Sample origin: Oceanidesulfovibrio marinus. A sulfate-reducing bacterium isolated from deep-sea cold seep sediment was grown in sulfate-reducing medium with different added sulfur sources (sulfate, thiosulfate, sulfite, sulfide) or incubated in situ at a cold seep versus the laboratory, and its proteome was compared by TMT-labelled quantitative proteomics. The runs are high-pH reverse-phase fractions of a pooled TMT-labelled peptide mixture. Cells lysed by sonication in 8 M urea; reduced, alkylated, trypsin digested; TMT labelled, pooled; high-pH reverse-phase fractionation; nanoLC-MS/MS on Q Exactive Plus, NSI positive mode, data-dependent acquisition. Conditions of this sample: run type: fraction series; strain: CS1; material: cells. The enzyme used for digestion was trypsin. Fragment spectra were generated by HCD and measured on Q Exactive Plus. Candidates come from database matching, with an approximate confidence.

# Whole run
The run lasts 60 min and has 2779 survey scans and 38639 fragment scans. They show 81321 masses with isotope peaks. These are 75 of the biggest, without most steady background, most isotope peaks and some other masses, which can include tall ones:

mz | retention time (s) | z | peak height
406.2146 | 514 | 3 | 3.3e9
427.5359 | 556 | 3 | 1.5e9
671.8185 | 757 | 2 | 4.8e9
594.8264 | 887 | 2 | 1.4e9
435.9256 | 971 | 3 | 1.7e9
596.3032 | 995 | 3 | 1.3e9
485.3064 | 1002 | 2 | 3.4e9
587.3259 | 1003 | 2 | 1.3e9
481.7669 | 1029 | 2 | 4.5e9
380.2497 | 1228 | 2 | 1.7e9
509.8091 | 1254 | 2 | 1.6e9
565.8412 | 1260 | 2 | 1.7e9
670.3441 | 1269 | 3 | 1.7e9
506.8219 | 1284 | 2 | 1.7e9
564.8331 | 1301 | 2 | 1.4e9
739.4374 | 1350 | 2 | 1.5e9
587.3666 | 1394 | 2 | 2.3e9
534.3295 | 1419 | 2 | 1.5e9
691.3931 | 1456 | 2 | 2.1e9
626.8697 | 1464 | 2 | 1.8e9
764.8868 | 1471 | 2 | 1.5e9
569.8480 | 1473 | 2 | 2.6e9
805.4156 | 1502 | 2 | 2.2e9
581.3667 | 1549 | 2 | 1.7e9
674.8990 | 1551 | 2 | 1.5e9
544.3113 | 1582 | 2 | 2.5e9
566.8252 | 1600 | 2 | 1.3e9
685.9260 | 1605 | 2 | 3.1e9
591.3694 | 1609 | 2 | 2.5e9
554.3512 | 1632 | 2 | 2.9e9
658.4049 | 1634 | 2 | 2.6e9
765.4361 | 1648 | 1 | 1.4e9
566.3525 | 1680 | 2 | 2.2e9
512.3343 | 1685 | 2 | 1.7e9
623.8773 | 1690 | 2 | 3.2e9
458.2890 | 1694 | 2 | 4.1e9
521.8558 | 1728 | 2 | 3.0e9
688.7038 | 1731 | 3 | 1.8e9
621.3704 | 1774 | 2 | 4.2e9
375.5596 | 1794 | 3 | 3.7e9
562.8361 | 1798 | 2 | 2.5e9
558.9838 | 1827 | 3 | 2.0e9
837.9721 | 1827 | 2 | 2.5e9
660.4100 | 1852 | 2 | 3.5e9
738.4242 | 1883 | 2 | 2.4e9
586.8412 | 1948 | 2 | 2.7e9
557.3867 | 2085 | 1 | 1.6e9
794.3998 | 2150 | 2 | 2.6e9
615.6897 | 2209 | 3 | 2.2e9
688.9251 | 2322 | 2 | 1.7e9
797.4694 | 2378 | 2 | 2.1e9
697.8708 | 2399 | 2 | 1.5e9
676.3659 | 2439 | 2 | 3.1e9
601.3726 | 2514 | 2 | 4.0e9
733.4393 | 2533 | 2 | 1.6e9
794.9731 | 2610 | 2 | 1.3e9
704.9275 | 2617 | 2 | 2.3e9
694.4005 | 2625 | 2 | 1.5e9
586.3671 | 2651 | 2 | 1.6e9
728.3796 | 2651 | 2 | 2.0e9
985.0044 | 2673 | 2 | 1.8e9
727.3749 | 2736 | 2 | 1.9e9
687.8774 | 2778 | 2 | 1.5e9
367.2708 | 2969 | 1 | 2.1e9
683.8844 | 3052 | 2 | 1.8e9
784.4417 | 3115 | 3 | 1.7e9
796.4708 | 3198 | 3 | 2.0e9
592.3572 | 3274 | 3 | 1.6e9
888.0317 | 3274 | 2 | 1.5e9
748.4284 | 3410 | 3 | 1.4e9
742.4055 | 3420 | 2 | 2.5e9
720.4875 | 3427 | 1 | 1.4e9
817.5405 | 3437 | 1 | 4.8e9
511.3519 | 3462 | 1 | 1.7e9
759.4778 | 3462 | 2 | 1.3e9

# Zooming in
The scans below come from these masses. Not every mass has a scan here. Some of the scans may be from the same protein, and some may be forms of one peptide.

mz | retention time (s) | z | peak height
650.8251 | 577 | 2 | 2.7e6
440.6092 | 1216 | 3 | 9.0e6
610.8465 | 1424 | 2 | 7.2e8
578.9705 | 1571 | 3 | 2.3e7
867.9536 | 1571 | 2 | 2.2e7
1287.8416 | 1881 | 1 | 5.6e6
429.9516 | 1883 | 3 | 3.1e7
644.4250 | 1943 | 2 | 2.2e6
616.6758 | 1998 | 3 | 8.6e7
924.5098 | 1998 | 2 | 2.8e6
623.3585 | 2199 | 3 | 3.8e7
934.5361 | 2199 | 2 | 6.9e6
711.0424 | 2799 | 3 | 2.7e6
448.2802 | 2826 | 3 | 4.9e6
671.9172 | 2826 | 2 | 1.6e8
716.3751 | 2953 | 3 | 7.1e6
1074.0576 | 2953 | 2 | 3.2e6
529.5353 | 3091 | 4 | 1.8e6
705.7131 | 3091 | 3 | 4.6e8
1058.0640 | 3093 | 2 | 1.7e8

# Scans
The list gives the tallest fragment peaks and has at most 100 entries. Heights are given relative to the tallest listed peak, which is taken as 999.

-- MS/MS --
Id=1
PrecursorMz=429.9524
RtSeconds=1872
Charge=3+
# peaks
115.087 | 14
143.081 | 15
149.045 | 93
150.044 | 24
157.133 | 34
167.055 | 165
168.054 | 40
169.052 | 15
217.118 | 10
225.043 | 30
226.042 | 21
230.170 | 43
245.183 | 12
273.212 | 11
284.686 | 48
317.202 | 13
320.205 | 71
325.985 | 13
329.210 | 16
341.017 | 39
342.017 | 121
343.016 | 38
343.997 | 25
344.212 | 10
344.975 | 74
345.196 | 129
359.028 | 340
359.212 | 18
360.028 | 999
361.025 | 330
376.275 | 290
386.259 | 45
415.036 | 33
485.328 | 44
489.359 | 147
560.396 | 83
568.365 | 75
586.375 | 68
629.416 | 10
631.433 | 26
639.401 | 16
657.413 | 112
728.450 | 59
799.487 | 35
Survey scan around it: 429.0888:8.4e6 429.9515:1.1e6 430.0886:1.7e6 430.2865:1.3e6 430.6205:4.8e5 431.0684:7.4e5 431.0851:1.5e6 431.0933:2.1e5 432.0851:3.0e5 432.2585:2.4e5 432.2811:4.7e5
Annotated peaks: 376.28 (y1); 489.36 (y2); 245.18 (y2²⁺); 560.40 (y3); 631.43 (y4); 386.26 (b2); 485.33 (b3); 586.38 (b4); 657.41 (b5); 728.45 (b6); 799.49 (b7); 568.37 (b4-H2O); 639.40 (b5-H2O); 629.42 (a5); 230.17 (intact tag)
Peptide: [TMT6plex]-GVVTAAAIK[TMT6plex] 0.99
Protein: DNA-directed RNA polymerase subunit alpha (rpoA, A0A6P1ZEJ3)

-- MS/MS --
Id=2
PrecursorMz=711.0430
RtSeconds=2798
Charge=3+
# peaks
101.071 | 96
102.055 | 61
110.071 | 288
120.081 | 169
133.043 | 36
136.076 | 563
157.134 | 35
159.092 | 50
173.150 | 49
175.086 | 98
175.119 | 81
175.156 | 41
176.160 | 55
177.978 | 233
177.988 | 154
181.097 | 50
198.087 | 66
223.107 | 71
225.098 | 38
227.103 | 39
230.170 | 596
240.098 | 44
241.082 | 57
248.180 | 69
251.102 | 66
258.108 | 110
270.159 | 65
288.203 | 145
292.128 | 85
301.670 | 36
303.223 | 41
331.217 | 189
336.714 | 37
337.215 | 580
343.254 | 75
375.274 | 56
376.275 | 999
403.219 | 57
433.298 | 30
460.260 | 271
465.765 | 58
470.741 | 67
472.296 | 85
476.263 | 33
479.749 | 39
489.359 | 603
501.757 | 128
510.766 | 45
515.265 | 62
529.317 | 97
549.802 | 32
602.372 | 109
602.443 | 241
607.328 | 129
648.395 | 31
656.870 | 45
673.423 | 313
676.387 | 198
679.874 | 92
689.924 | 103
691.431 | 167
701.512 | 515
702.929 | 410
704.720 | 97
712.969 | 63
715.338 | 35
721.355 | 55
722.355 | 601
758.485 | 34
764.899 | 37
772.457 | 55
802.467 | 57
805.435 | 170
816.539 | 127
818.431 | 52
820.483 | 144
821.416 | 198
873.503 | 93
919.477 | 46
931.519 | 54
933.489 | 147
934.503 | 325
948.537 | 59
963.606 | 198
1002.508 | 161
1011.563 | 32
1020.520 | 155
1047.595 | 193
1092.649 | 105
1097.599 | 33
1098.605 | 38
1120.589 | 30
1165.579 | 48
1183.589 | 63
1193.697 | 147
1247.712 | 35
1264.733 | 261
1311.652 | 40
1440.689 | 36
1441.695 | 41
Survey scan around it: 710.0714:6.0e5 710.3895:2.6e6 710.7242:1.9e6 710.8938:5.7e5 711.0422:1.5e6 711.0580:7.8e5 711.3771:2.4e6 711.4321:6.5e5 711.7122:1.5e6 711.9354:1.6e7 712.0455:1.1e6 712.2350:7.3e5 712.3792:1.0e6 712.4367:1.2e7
Annotated peaks: 376.28 (y1); 489.36 (y2); 691.43 (y3); 820.48 (y4); 948.54 (y5); 343.25 (b1); 472.30 (b2); 529.32 (b3); 676.39 (b4); 805.44 (b5); 933.49 (b6); 1020.52 (b7); 1183.59 (b8); 1311.65 (b9); 1440.69 (b10); 673.42 (y3-H2O); 802.47 (y4-H2O); 931.52 (y5-NH3); 465.77 (y5-H2O²⁺); 821.42 (y11-H2O²⁺); 1002.51 (b7-H2O); 1165.58 (b8-H2O); 648.40 (a4); 101.07 (imm. Q); 102.06 (imm. E); 120.08 (imm. F); 136.08 (imm. Y); 159.09 (imm. W); 230.17 (intact tag); 1441.70 (b10 13C)
Peptide: [TMT6plex]-IEGFEQSYQEW[Oxidation]LK[TMT6plex] 0.90
Protein: DNA-directed RNA polymerase subunit alpha (rpoA, A0A6P1ZEJ3)

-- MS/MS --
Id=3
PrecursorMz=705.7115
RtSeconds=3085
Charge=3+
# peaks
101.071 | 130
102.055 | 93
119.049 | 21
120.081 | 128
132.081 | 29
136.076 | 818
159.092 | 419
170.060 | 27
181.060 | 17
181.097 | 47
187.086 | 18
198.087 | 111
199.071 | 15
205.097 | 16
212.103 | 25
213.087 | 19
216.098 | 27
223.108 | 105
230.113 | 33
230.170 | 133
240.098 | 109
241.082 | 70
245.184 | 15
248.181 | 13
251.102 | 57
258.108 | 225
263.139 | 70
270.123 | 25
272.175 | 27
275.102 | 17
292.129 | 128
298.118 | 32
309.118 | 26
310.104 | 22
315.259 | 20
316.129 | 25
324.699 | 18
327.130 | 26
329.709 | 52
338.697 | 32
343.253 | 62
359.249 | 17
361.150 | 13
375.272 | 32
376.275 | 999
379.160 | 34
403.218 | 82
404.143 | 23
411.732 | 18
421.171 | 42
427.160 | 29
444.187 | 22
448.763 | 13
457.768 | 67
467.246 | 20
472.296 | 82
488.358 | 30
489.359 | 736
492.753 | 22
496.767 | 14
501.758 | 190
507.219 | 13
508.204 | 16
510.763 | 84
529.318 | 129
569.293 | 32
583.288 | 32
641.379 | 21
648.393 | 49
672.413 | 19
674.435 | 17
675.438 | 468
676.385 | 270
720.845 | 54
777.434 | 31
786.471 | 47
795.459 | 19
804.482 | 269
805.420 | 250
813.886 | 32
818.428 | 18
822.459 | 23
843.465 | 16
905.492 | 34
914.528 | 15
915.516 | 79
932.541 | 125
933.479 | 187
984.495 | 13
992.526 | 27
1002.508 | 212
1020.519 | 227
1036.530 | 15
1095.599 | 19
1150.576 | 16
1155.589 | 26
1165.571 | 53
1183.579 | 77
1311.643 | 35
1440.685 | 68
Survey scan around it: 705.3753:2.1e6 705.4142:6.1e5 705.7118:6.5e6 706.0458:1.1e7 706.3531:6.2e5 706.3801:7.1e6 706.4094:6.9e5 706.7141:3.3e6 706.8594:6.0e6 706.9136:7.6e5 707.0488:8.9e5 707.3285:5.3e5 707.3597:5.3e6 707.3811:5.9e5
Relative to scan 2, the neutral mass is about 15.99 Da lighter. The peaks in common include scan 2's b5, b6, b7, b8, b9, b10, y1 and y2. Moved by the same mass: that scan's y3 to 675.44, y4 to 804.48, y5 to 932.54.
Annotated peaks: 376.28 (y1); 489.36 (y2); 245.18 (y2²⁺); 675.44 (y3); 804.48 (y4); 932.54 (y5); 1095.60 (y6); 343.25 (b1); 472.30 (b2); 529.32 (b3); 676.39 (b4); 805.42 (b5); 933.48 (b6); 1020.52 (b7); 1183.58 (b8); 1311.64 (b9); 1440.69 (b10); 359.25 (y1-NH3); 329.71 (y3-NH3²⁺); 786.47 (y4-H2O); 914.53 (y5-H2O); 915.52 (y5-NH3); 457.77 (y5-H2O²⁺); 1002.51 (b7-H2O); 1165.57 (b8-H2O); 315.26 (a1); 648.39 (a4); 777.43 (a5); 905.49 (a6); 992.53 (a7); 1155.59 (a8); 198.09 (internal QS-H2O); 205.10 (internal GF); 216.10 (internal QS); 223.11 (internal SY-CO); 230.11 (internal EQ-CO); 240.10 (internal EQ-H2O); 251.10 (internal SY); 258.11 (internal EQ); 292.13 (internal YQ); 298.12 (internal EW-H2O); 316.13 (internal EW); 361.15 (internal QSY-H2O); 379.16 (internal QSY); 421.17 (internal YQE); 444.19 (internal QEW); 507.22 (internal QSYQ); 508.20 (internal EQSY); 101.07 (imm. Q); 102.06 (imm. E); 120.08 (imm. F); 136.08 (imm. Y); 159.09 (imm. W); 230.17 (intact tag)
Peptide: [TMT6plex]-IEGFEQSYQEWLK[TMT6plex] 0.99
Protein: DNA-directed RNA polymerase subunit alpha (rpoA, A0A6P1ZEJ3)

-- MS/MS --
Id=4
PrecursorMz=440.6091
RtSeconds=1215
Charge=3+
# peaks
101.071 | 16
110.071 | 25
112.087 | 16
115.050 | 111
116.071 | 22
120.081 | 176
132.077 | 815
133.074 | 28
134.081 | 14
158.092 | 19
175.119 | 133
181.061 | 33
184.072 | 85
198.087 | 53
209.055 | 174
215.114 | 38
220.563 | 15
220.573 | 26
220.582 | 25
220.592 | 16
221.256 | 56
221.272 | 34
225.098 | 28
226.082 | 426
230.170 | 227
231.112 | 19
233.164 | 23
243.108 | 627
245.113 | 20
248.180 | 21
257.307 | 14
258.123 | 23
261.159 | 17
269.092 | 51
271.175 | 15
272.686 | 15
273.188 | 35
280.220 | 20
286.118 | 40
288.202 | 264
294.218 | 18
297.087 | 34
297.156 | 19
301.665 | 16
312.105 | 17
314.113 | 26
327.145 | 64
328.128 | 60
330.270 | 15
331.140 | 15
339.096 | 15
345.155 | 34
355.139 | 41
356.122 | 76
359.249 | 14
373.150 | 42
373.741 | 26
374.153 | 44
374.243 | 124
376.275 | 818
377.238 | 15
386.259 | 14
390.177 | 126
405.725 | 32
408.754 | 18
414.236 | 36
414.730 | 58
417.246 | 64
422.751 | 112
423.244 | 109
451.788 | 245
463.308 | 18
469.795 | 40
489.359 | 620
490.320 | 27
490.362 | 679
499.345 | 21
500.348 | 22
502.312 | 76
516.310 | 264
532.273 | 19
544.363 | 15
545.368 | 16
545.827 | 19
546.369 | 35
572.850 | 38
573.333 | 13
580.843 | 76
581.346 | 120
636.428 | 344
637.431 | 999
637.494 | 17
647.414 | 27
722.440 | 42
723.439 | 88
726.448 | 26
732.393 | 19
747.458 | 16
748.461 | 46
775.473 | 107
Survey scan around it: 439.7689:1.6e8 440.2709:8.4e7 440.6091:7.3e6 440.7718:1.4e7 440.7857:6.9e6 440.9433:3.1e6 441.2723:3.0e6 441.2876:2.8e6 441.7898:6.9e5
Annotated peaks: 175.12 (y1); 288.20 (y2); 417.25 (y3); 532.27 (y4); 732.39 (y6); 294.22 (b1²⁺); 451.79 (b4²⁺); 516.31 (b5²⁺); 572.85 (b6²⁺); 158.09 (y1-NH3); 271.18 (y2-NH3); 258.12 (y4-NH3²⁺); 112.09 (imm. R-NH3); 230.17 (intact tag)
Peptide: [TMT6plex]-K[TMT6plex]SLDEIR as its M+1 isotope 0.70
Protein: DNA-directed RNA polymerase subunit alpha (rpoA, A0A6P1ZEJ3), if the peptide is right

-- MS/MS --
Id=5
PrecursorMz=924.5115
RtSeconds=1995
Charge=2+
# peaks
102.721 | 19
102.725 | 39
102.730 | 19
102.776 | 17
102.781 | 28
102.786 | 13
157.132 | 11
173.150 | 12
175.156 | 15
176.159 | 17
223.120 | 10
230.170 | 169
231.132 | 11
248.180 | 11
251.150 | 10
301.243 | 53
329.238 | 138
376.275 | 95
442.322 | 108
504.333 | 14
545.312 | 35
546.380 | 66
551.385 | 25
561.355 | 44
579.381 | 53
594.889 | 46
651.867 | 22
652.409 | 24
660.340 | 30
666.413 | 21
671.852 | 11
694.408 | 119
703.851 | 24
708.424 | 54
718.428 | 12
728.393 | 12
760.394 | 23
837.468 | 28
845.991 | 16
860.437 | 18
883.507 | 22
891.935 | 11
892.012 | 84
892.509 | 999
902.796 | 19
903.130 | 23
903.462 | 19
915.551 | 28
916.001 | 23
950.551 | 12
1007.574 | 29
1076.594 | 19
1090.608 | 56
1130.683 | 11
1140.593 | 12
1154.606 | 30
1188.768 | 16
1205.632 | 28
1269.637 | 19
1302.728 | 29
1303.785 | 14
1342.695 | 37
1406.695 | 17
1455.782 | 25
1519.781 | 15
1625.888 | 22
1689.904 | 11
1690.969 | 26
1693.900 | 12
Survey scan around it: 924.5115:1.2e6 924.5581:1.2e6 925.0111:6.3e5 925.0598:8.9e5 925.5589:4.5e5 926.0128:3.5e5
Annotated peaks: 376.28 (y1); 504.33 (y2); 561.36 (y3); 708.42 (y4); 837.47 (y5); 950.55 (y6); 1007.57 (y7); 1154.61 (y8); 1269.64 (y9); 1406.70 (y10); 703.85 (y10²⁺); 1519.78 (y11); 760.39 (y11²⁺); 329.24 (b1); 442.32 (b2); 579.38 (b3); 694.41 (b4); 1140.59 (b8); 1090.61 (y8-CH4SO); 1205.63 (y9-CH4SO); 1342.70 (y10-CH4SO); 671.85 (y10-CH4SO²⁺); 1455.78 (y11-CH4SO); 728.39 (y11-CH4SO²⁺); 1076.59 (b8-CH4SO); 301.24 (a1); 551.39 (a3); 666.41 (a4); 892.51 (prec-CH4SO²⁺); 916.00 (prec-NH3²⁺); 230.17 (intact tag)
Peptide: [TMT6plex]-VLHDM[Oxidation]GLEFGQK[TMT6plex] 0.99
Protein: DNA-directed RNA polymerase subunit alpha (rpoA, A0A6P1ZEJ3)

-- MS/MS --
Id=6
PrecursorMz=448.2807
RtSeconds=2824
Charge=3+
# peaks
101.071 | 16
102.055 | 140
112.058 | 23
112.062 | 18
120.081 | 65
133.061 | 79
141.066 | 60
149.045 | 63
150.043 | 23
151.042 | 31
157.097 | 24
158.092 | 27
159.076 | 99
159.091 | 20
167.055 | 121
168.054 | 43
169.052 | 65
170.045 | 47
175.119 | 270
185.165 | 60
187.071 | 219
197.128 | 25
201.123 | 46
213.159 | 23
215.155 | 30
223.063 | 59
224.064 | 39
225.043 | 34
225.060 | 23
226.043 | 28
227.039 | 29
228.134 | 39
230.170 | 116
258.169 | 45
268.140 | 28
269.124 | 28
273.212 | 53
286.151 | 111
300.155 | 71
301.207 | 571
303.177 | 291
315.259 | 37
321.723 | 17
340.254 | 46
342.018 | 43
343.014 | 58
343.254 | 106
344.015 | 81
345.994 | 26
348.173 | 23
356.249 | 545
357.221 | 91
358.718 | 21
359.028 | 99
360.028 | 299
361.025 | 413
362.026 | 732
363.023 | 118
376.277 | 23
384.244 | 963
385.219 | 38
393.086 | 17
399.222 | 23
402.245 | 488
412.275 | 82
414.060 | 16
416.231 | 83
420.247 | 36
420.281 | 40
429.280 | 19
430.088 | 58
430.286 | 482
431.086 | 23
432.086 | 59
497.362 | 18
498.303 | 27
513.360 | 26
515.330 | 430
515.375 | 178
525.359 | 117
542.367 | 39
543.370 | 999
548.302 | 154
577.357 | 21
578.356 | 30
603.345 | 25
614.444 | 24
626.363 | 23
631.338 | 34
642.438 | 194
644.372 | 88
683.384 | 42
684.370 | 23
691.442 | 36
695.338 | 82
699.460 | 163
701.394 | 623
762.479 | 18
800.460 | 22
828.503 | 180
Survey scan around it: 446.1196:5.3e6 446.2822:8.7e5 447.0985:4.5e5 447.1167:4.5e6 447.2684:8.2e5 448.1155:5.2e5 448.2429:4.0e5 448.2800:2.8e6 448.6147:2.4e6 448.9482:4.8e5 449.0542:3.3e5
Annotated peaks: 175.12 (y1); 303.18 (y2); 402.25 (y3); 515.33 (y4); 258.17 (y4²⁺); 644.37 (y5); 701.39 (y6); 800.46 (y7); 343.25 (b1); 430.29 (b2); 543.37 (b3); 642.44 (b4); 699.46 (b5); 828.50 (b6); 158.09 (y1-NH3); 286.15 (y2-NH3); 385.22 (y3-NH3); 498.30 (y4-NH3); 626.36 (y5-H2O); 683.38 (y6-H2O); 684.37 (y6-NH3); 412.28 (b2-H2O); 525.36 (b3-H2O); 315.26 (a1); 515.38 (a3); 614.44 (a4); 157.10 (internal VG); 159.08 (internal GE-CO); 185.17 (internal LV-CO); 187.07 (internal GE); 201.12 (internal SL); 213.16 (internal LV); 228.13 (internal VQ); 300.16 (internal GEL); 399.22 (internal LVGE); 101.07 (imm. Q); 102.06 (imm. E); 230.17 (intact tag)
Peptide: [TMT6plex]-ISLVGELVQR 0.99
Protein: DNA-directed RNA polymerase subunit alpha (rpoA, A0A6P1ZEJ3)

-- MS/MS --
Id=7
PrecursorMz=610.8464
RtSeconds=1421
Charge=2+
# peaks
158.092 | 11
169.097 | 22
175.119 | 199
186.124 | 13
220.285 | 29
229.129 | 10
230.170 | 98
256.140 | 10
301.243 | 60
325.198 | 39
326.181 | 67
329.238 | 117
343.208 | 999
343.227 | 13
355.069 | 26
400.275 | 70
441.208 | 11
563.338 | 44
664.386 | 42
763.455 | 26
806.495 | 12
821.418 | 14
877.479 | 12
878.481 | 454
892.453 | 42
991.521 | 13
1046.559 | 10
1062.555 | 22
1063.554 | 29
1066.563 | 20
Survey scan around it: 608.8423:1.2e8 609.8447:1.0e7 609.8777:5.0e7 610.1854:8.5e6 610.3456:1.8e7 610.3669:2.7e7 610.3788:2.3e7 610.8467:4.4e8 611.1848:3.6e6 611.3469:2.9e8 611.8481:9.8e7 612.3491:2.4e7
Annotated peaks: 175.12 (y1); 343.21 (y3); 821.42 (y7); 892.45 (y8); 329.24 (b1); 400.28 (b2); 563.34 (b3); 664.39 (b4); 763.46 (b5); 878.48 (b6); 158.09 (y1-NH3); 229.13 (y2-NH3); 325.20 (y3-H2O); 326.18 (y3-NH3); 441.21 (y4-NH3); 301.24 (a1); 169.10 (internal PA); 230.17 (intact tag)
Peptide: [TMT6plex]-VAYTVDPAR 0.99
Protein: DNA-directed RNA polymerase subunit alpha (rpoA, A0A6P1ZEJ3)

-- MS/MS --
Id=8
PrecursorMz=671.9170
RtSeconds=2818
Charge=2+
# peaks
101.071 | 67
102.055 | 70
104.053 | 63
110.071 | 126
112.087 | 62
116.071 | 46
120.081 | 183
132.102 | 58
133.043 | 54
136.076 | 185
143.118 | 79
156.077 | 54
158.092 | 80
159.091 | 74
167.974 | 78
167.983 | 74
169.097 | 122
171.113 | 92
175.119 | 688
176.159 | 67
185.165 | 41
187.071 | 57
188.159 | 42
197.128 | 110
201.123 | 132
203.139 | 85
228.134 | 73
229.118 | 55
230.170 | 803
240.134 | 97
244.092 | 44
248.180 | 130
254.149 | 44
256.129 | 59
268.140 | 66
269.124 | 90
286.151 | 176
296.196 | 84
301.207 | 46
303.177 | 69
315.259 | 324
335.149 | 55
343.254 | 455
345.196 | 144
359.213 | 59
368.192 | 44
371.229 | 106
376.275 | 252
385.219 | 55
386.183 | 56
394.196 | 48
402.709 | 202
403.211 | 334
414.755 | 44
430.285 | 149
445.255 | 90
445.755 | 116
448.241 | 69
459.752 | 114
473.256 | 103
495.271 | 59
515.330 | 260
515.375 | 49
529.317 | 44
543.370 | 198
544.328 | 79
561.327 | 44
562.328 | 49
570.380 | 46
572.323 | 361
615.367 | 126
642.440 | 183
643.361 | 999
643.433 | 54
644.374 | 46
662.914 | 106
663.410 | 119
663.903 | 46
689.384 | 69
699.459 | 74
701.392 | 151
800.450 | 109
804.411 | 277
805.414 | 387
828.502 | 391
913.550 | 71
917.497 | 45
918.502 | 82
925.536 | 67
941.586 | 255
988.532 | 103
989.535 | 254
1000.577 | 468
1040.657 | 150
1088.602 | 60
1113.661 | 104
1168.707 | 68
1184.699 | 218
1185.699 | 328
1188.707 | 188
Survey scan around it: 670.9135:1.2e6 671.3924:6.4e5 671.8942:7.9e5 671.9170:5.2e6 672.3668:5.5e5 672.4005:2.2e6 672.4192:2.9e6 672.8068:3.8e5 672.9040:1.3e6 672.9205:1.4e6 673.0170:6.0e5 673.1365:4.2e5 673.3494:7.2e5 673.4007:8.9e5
Same neutral mass as scan 6, at another charge and at about the same time. The peaks in common include scan 6's b4, b5, b6, y1, y2, y4, y5 and y6.
Annotated peaks: 175.12 (y1); 303.18 (y2); 515.33 (y4); 644.37 (y5); 701.39 (y6); 913.55 (y8); 1000.58 (y9); 343.25 (b1); 430.29 (b2); 543.37 (b3); 642.44 (b4); 699.46 (b5); 828.50 (b6); 941.59 (b7); 1040.66 (b8); 1168.71 (b9); 158.09 (y1-NH3); 286.15 (y2-NH3); 385.22 (y3-NH3); 315.26 (a1); 515.38 (a3); 662.91 (prec-H2O²⁺); 663.41 (prec-NH3²⁺); 101.07 (imm. Q); 102.06 (imm. E); 112.09 (imm. R-NH3); 230.17 (intact tag)
Peptide: [TMT6plex]-ISLVGELVQR 0.99
Protein: DNA-directed RNA polymerase subunit alpha (rpoA, A0A6P1ZEJ3)

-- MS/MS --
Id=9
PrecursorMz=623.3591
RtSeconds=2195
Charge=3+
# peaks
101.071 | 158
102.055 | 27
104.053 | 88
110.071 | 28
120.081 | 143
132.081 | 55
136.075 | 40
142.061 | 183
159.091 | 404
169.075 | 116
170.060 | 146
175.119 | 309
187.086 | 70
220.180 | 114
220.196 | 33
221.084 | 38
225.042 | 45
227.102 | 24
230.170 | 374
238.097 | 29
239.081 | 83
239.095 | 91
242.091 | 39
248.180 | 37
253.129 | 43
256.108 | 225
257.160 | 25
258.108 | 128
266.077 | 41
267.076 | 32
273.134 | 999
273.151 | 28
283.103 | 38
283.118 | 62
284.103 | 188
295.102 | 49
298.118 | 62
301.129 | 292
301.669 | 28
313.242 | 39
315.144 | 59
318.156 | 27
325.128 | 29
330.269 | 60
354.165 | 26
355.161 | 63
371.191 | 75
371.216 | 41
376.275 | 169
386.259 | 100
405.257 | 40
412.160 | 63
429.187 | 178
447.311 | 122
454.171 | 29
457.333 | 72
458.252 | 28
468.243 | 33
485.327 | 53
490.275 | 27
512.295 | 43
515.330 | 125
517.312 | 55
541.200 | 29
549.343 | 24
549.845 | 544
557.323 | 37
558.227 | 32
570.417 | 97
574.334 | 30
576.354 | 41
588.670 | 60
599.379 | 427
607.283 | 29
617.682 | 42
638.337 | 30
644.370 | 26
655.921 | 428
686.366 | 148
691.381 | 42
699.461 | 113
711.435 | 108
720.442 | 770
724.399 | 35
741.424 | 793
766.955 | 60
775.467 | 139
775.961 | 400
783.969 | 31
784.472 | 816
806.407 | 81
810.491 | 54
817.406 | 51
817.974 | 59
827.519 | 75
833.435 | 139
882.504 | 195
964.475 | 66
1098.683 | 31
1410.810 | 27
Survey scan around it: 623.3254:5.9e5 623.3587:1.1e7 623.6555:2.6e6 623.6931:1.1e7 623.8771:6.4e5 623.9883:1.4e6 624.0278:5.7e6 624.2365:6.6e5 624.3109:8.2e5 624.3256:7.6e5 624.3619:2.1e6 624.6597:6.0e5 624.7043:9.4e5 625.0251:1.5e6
Annotated peaks: 175.12 (y1); 515.33 (y4); 644.37 (y5); 741.42 (y6); 371.22 (y6²⁺); 1098.68 (y7); 549.85 (y7²⁺); 599.38 (y8²⁺); 655.92 (y9²⁺); 720.44 (y10²⁺); 784.47 (y11²⁺); 301.13 (b2); 429.19 (b3); 558.23 (b4); 257.16 (y2-NH3); 724.40 (y6-NH3); 711.44 (y10-H2O²⁺); 775.47 (y11-H2O²⁺); 775.96 (y11-NH3²⁺); 283.12 (b2-H2O); 284.10 (b2-NH3); 412.16 (b3-NH3); 541.20 (b4-NH3); 273.13 (a2); 617.68 (prec-NH3³⁺); 227.10 (internal PE); 258.11 (internal QE); 315.14 (internal WQ); 355.16 (internal PEQ); 371.19 (internal QEL); 457.33 (internal VK[TMT6plex]); 468.24 (internal PEQI); 570.42 (internal LVK[TMT6plex]); 699.46 (internal ELVK[TMT6plex]); 101.07 (imm. Q); 102.06 (imm. E); 159.09 (imm. W); 230.17 (intact tag)
Peptide: NWQELVK[TMT6plex]PEQIVR 0.99
Protein: DNA-directed RNA polymerase subunit alpha (rpoA, A0A6P1ZEJ3)

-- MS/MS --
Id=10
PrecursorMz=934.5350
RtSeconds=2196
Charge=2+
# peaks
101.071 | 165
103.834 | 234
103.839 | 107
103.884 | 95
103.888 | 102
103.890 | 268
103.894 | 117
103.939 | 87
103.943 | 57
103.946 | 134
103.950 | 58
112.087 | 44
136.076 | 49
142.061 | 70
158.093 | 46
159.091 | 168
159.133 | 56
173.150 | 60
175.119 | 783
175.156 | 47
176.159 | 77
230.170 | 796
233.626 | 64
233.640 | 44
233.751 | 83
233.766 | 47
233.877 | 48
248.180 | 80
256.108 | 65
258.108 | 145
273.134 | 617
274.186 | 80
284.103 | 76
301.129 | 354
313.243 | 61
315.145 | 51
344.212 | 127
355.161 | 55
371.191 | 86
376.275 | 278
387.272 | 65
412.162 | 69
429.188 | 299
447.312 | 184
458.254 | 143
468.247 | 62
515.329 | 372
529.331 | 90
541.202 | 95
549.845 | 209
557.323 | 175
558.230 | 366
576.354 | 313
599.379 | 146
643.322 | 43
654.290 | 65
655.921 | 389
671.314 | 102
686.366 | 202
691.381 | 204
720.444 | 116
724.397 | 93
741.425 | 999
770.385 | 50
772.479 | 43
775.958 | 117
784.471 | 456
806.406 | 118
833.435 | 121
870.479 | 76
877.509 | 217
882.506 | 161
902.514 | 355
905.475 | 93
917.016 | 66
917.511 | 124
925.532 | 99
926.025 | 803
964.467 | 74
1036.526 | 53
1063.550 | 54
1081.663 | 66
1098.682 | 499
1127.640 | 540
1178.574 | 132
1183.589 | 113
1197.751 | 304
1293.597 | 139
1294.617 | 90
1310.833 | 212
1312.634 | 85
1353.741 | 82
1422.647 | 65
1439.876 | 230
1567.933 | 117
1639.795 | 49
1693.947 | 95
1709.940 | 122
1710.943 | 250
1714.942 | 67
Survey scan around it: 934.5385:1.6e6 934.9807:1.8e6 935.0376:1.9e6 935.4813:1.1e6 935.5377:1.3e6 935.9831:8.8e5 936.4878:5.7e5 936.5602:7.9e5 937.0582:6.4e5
The same neutral mass as scan 9, at another charge and at about the same time. Shared peaks include that scan's y4, y6, y7, y7²⁺, y8²⁺, y9²⁺, y10²⁺ and y11²⁺.
Annotated peaks: 175.12 (y1); 274.19 (y2); 387.27 (y3); 515.33 (y4); 741.43 (y6); 1098.68 (y7); 549.85 (y7²⁺); 1197.75 (y8); 599.38 (y8²⁺); 1310.83 (y9); 655.92 (y9²⁺); 1439.88 (y10); 720.44 (y10²⁺); 1567.93 (y11); 784.47 (y11²⁺); 877.51 (y12²⁺); 301.13 (b2); 429.19 (b3); 558.23 (b4); 671.31 (b5); 770.39 (b6); 1127.64 (b7); 1353.74 (b9); 1693.95 (b12); 158.09 (y1-NH3); 724.40 (y6-NH3); 1081.66 (y7-NH3); 775.96 (y11-NH3²⁺); 284.10 (b2-NH3); 412.16 (b3-NH3); 541.20 (b4-NH3); 654.29 (b5-NH3); 273.13 (a2); 643.32 (a5); 925.53 (prec-H2O²⁺); 926.03 (prec-NH3²⁺); 258.11 (internal QE); 315.15 (internal WQ); 355.16 (internal PEQ); 371.19 (internal QEL); 468.25 (internal PEQI); 101.07 (imm. Q); 112.09 (imm. R-NH3); 159.09 (imm. W); 230.17 (intact tag)
Peptide: NWQELVK[TMT6plex]PEQIVR 0.99
Protein: DNA-directed RNA polymerase subunit alpha (rpoA, A0A6P1ZEJ3)

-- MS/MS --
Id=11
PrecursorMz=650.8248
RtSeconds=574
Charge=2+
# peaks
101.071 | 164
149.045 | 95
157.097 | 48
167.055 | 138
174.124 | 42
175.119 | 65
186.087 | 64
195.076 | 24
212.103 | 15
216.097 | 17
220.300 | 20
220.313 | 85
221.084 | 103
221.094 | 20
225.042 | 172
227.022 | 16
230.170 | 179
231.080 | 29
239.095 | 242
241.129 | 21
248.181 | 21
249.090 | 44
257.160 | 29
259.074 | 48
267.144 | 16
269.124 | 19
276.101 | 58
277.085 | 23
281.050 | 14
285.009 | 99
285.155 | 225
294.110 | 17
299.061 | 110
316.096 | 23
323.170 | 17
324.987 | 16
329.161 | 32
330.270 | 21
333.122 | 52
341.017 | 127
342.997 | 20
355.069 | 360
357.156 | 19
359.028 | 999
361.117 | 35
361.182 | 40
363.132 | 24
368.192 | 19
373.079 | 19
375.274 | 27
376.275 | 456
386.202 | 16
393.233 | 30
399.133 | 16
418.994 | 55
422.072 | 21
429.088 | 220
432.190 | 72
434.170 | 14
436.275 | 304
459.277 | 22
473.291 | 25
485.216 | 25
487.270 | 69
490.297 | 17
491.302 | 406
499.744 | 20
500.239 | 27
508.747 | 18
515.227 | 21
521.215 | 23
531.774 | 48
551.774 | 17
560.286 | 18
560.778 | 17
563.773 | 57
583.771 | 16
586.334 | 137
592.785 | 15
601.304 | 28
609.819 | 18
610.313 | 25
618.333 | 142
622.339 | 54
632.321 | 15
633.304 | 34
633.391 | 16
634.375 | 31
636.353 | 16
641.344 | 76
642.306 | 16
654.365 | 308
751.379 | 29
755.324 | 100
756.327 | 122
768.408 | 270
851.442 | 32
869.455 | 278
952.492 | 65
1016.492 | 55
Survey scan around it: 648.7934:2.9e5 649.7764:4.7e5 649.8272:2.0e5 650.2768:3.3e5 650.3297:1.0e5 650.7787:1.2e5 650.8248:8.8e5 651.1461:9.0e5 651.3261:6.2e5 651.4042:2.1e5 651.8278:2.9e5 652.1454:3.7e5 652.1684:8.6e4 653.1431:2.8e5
Annotated peaks: 376.28 (y1); 491.30 (y2); 654.37 (y3); 768.41 (y4); 869.46 (y5); 1016.49 (y6); 508.75 (y6²⁺); 157.10 (b2); 285.16 (b3); 432.19 (b4); 473.29 (y2-H2O); 636.35 (y3-H2O); 751.38 (y4-NH3); 851.44 (y5-H2O); 952.49 (y6-CH4SO); 499.74 (y6-H2O²⁺); 500.24 (y6-NH3²⁺); 563.77 (y7-H2O²⁺); 267.14 (b3-H2O); 368.19 (b4-CH4SO); 515.23 (b5-H2O); 257.16 (a3); 642.31 (prec-NH3²⁺); 333.12 (internal GQM[Oxidation]); 363.13 (internal M[Oxidation]TN); 434.17 (internal GQM[Oxidation]T); 101.07 (imm. Q); 230.17 (intact tag)
Peptide: VGQM[Oxidation]TNYDK[TMT6plex] 0.99
Protein: DNA-directed RNA polymerase subunit alpha (rpoA, A0A6P1ZEJ3)

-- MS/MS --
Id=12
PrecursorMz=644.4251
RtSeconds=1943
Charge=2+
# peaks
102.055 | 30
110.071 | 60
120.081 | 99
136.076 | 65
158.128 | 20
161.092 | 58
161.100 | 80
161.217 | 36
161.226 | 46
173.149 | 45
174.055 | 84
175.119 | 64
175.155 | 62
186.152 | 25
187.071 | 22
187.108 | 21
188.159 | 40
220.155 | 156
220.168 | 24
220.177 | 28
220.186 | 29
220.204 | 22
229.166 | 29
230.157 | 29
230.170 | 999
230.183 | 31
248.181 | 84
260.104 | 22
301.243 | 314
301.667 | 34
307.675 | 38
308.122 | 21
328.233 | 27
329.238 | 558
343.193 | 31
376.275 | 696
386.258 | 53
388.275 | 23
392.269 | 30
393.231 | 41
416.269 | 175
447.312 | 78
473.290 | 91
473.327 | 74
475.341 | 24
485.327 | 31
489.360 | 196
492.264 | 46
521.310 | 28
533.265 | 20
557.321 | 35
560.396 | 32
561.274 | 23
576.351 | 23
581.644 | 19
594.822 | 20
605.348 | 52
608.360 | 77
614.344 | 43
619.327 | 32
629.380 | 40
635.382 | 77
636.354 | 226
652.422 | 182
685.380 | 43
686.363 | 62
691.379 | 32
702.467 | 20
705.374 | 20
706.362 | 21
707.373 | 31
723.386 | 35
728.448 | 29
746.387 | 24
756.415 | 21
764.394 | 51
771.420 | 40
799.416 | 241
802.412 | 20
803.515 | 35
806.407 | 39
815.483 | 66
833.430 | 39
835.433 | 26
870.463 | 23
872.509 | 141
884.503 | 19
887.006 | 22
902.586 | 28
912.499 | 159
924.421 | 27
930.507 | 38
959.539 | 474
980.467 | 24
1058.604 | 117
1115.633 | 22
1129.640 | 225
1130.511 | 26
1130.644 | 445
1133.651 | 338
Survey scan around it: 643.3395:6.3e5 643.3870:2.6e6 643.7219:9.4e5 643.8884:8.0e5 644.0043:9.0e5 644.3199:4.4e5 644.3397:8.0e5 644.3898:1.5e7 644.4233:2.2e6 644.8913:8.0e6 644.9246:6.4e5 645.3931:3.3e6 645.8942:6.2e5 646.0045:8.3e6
The same neutral mass as scan 1, in a different charge state. The peaks in common include scan 1's b2, b3, b6, y1, y2 and y3.
Annotated peaks: 376.28 (y1); 489.36 (y2); 560.40 (y3); 702.47 (y5); 803.52 (y6); 902.59 (y7); 386.26 (b2); 485.33 (b3); 728.45 (b6); 230.17 (intact tag)
Peptide: [TMT6plex]-GVVTAAAIK[TMT6plex] 0.80; alternatively [TMT6plex]-VGVTAAAIK[TMT6plex] 0.10
The peaks leave doubt about the order of one residue pair.
Protein: DNA-directed RNA polymerase subunit alpha (rpoA, A0A6P1ZEJ3), if the peptide is right
Further peaks fit a co-eluting peptide: [TMT6plex]-VSGYYIK[TMT6plex] (2+, m/z 644.39): 416.27 (b2); 473.29 (b3); 636.35 (b4); 652.42 (y3); 799.42 (b5); 815.48 (y4); 872.51 (y5); 912.50 (b6); 959.54 (y6)

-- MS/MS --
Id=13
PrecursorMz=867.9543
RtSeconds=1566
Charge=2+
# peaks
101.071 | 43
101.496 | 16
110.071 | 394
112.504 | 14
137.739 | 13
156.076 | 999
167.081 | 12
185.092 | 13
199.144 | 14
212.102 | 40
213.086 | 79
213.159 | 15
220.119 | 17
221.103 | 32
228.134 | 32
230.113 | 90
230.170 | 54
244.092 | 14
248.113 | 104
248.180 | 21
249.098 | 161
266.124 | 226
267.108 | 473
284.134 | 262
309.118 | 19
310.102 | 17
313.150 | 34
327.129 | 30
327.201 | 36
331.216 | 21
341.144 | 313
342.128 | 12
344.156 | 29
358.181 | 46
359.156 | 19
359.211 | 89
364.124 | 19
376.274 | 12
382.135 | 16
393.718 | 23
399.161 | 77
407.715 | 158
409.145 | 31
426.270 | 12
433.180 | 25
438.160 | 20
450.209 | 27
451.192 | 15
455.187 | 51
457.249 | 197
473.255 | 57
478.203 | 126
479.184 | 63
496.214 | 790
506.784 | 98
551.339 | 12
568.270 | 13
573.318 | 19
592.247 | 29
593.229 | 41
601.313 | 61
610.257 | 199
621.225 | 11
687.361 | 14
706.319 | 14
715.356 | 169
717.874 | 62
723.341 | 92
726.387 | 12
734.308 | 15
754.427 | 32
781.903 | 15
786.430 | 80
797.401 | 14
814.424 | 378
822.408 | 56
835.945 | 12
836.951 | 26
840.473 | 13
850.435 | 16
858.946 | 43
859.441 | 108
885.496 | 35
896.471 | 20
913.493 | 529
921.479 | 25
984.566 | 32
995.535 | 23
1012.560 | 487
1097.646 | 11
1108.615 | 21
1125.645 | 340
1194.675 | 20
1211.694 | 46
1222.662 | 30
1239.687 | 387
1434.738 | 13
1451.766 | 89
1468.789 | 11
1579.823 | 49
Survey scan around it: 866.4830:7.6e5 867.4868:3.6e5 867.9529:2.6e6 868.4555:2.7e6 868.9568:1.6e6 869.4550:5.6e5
Annotated peaks: 156.08 (y1); 284.13 (y2); 399.16 (y3); 496.21 (y4); 610.26 (y5); 723.34 (y6); 822.41 (y7); 921.48 (y8); 359.21 (b1); 473.26 (b2); 601.31 (b3); 715.36 (b4); 814.42 (b5); 913.49 (b6); 1012.56 (b7); 1125.65 (b8); 1239.69 (b9); 1451.77 (b11); 1579.82 (b12); 266.12 (y2-H2O); 267.11 (y2-NH3); 382.14 (y3-NH3); 478.20 (y4-H2O); 479.18 (y4-NH3); 592.25 (y5-H2O); 593.23 (y5-NH3); 706.32 (y6-NH3); 797.40 (b5-NH3); 896.47 (b6-NH3); 995.54 (b7-NH3); 1108.62 (b8-NH3); 1222.66 (b9-NH3); 1434.74 (b11-NH3); 331.22 (a1); 573.32 (a3); 687.36 (a4); 786.43 (a5); 885.50 (a6); 984.57 (a7); 1097.65 (a8); 1211.69 (a9); 858.95 (prec-H2O²⁺); 859.44 (prec-NH3²⁺); 185.09 (internal PD-CO); 199.14 (internal VV); 212.10 (internal NP); 213.09 (internal PD); 213.16 (internal VL); 228.13 (internal LN); 244.09 (internal DQ); 327.13 (internal NPD); 327.20 (internal VLN); 341.14 (internal PDQ); 426.27 (internal VVLN); 455.19 (internal NPDQ); 101.07 (imm. Q); 110.07 (imm. H); 230.17 (intact tag)
Peptide: [TMT6plex]-ENQNVVVLNPDQH 0.99
Protein: DNA-directed RNA polymerase subunit alpha (rpoA, A0A6P1ZEJ3)

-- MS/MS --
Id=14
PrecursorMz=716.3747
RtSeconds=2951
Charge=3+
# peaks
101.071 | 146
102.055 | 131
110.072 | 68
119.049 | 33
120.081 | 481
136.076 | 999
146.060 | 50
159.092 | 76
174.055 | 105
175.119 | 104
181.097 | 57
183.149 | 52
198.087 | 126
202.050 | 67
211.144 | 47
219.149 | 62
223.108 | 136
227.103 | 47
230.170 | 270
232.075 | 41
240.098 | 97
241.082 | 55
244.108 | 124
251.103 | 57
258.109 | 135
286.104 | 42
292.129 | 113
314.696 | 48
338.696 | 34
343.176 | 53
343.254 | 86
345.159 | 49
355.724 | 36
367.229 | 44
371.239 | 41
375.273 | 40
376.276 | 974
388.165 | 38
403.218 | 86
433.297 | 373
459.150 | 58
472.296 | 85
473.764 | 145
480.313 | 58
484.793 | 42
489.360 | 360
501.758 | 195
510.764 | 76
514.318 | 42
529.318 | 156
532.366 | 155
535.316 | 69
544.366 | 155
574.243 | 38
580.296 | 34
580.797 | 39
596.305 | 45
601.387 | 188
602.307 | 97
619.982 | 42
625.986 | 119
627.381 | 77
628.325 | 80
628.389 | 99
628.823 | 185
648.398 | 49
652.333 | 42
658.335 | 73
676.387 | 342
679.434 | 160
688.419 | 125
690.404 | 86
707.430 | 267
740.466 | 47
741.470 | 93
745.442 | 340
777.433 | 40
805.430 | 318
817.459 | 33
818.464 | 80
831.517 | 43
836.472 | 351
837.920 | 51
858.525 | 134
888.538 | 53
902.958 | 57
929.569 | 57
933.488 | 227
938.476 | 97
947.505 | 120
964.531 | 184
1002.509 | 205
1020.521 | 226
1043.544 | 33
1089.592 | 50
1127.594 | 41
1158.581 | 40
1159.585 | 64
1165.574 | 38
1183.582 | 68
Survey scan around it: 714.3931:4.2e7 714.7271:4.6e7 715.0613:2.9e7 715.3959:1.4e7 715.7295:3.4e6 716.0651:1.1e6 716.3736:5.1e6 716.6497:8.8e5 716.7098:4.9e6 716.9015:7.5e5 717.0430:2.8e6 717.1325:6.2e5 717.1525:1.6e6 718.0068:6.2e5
Compared with scan 3, the neutral mass is about 31.99 Da heavier. Recurring here: that scan's b3, b4, b5, b6, b7, b8, y1 and y2. Shifted by that mass: that scan's y3 to 707.43, y4 to 836.47, y5 to 964.53, y6 to 1127.59.
Annotated peaks: 376.28 (y1); 489.36 (y2); 707.43 (y3); 836.47 (y4); 964.53 (y5); 1127.59 (y6); 343.25 (b1); 472.30 (b2); 529.32 (b3); 676.39 (b4); 805.43 (b5); 933.49 (b6); 1020.52 (b7); 1183.58 (b8); 690.40 (y3-NH3); 818.46 (y4-H2O); 947.51 (y5-NH3); 473.76 (y5-H2O²⁺); 1002.51 (b7-H2O); 1165.57 (b8-H2O); 777.43 (a5); 223.11 (internal SY-CO); 240.10 (internal EQ-H2O); 251.10 (internal SY); 258.11 (internal EQ); 292.13 (internal YQ); 101.07 (imm. Q); 102.06 (imm. E); 120.08 (imm. F); 136.08 (imm. Y); 159.09 (imm. W); 230.17 (intact tag)
Peptide: [TMT6plex]-IEGFEQSYQEW[Dioxidation]LK[TMT6plex] 0.90
Protein: DNA-directed RNA polymerase subunit alpha (rpoA, A0A6P1ZEJ3)

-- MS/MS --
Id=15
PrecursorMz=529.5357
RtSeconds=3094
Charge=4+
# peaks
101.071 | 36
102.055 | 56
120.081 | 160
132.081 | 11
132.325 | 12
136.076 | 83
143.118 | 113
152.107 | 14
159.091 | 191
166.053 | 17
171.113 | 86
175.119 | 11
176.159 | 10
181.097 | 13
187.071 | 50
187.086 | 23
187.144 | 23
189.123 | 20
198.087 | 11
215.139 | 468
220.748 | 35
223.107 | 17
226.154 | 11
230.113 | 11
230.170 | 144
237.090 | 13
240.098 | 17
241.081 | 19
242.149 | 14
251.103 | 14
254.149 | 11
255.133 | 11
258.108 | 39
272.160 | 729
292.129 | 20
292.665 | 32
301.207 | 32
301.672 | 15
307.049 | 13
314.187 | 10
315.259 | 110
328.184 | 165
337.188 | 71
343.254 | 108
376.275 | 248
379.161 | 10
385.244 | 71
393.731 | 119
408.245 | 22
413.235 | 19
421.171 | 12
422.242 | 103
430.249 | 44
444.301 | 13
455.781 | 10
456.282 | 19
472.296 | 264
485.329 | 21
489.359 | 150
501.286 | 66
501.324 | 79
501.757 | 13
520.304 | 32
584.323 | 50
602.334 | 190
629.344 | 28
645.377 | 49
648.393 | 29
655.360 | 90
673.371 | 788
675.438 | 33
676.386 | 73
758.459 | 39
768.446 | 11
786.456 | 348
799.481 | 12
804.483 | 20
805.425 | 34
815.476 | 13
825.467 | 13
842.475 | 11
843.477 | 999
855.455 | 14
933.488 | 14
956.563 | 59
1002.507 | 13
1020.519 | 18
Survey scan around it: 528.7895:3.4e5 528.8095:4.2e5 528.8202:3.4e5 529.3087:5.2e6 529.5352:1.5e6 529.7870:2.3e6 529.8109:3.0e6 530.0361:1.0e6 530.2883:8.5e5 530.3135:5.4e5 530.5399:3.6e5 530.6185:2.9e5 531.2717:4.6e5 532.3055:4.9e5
The same neutral mass as scan 3, at another charge and at about the same time. The peaks in common include that scan's b4, b5, b6, b7, y1, y2, y3 and y4.
Annotated peaks: 376.28 (y1); 489.36 (y2); 675.44 (y3); 804.48 (y4); 343.25 (b1); 472.30 (b2); 676.39 (b4); 805.43 (b5); 933.49 (b6); 1020.52 (b7); 1002.51 (b7-H2O); 315.26 (a1); 444.30 (a2); 501.32 (a3); 648.39 (a4); 379.16 (internal QSY); 421.17 (internal YQE); 101.07 (imm. Q); 102.06 (imm. E); 120.08 (imm. F); 136.08 (imm. Y); 159.09 (imm. W); 230.17 (intact tag)
Peptide: [TMT6plex]-IEGFEQSYQEWLK[TMT6plex] 0.99
Protein: DNA-directed RNA polymerase subunit alpha (rpoA, A0A6P1ZEJ3)

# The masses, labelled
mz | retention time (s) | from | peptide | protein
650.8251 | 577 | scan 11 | VGQM[Oxidation]TNYDK[TMT6plex] | rpoA
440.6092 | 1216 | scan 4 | [TMT6plex]-K[TMT6plex]SLDEIR as its M+1 isotope (uncertain) | rpoA, if the peptide is right
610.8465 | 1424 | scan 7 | [TMT6plex]-VAYTVDPAR | rpoA
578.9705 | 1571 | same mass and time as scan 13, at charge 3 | [TMT6plex]-ENQNVVVLNPDQH | rpoA
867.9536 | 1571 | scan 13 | [TMT6plex]-ENQNVVVLNPDQH | rpoA
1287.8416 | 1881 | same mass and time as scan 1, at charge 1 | [TMT6plex]-GVVTAAAIK[TMT6plex] | rpoA
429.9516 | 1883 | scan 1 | [TMT6plex]-GVVTAAAIK[TMT6plex] | rpoA
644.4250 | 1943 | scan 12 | [TMT6plex]-GVVTAAAIK[TMT6plex] (uncertain) | rpoA, if the peptide is right
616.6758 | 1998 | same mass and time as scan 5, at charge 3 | [TMT6plex]-VLHDM[Oxidation]GLEFGQK[TMT6plex] | rpoA
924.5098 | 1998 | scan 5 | [TMT6plex]-VLHDM[Oxidation]GLEFGQK[TMT6plex] | rpoA
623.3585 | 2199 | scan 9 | NWQELVK[TMT6plex]PEQIVR | rpoA
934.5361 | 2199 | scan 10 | NWQELVK[TMT6plex]PEQIVR | rpoA
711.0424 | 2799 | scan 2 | [TMT6plex]-IEGFEQSYQEW[Oxidation]LK[TMT6plex] | rpoA
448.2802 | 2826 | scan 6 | [TMT6plex]-ISLVGELVQR | rpoA
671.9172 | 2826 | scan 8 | [TMT6plex]-ISLVGELVQR | rpoA
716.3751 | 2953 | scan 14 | [TMT6plex]-IEGFEQSYQEW[Dioxidation]LK[TMT6plex] | rpoA
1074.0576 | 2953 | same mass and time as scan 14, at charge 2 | [TMT6plex]-IEGFEQSYQEW[Dioxidation]LK[TMT6plex] | rpoA
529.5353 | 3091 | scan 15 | [TMT6plex]-IEGFEQSYQEWLK[TMT6plex] | rpoA
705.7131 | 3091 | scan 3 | [TMT6plex]-IEGFEQSYQEWLK[TMT6plex] | rpoA
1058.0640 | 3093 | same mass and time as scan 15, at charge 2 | [TMT6plex]-IEGFEQSYQEWLK[TMT6plex] | rpoA

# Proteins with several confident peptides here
- Scans 1, 2, 3, 5, 6, 7, 8, 9, 10, 11, 13, 14 and 15: 8 peptides of DNA-directed RNA polymerase subunit alpha (rpoA, A0A6P1ZEJ3). These scans cover residues 14-26, 119-140, 190-207, 285-294 and 316-340 of its 347 residues. Scans 4 and 12 may belong here too.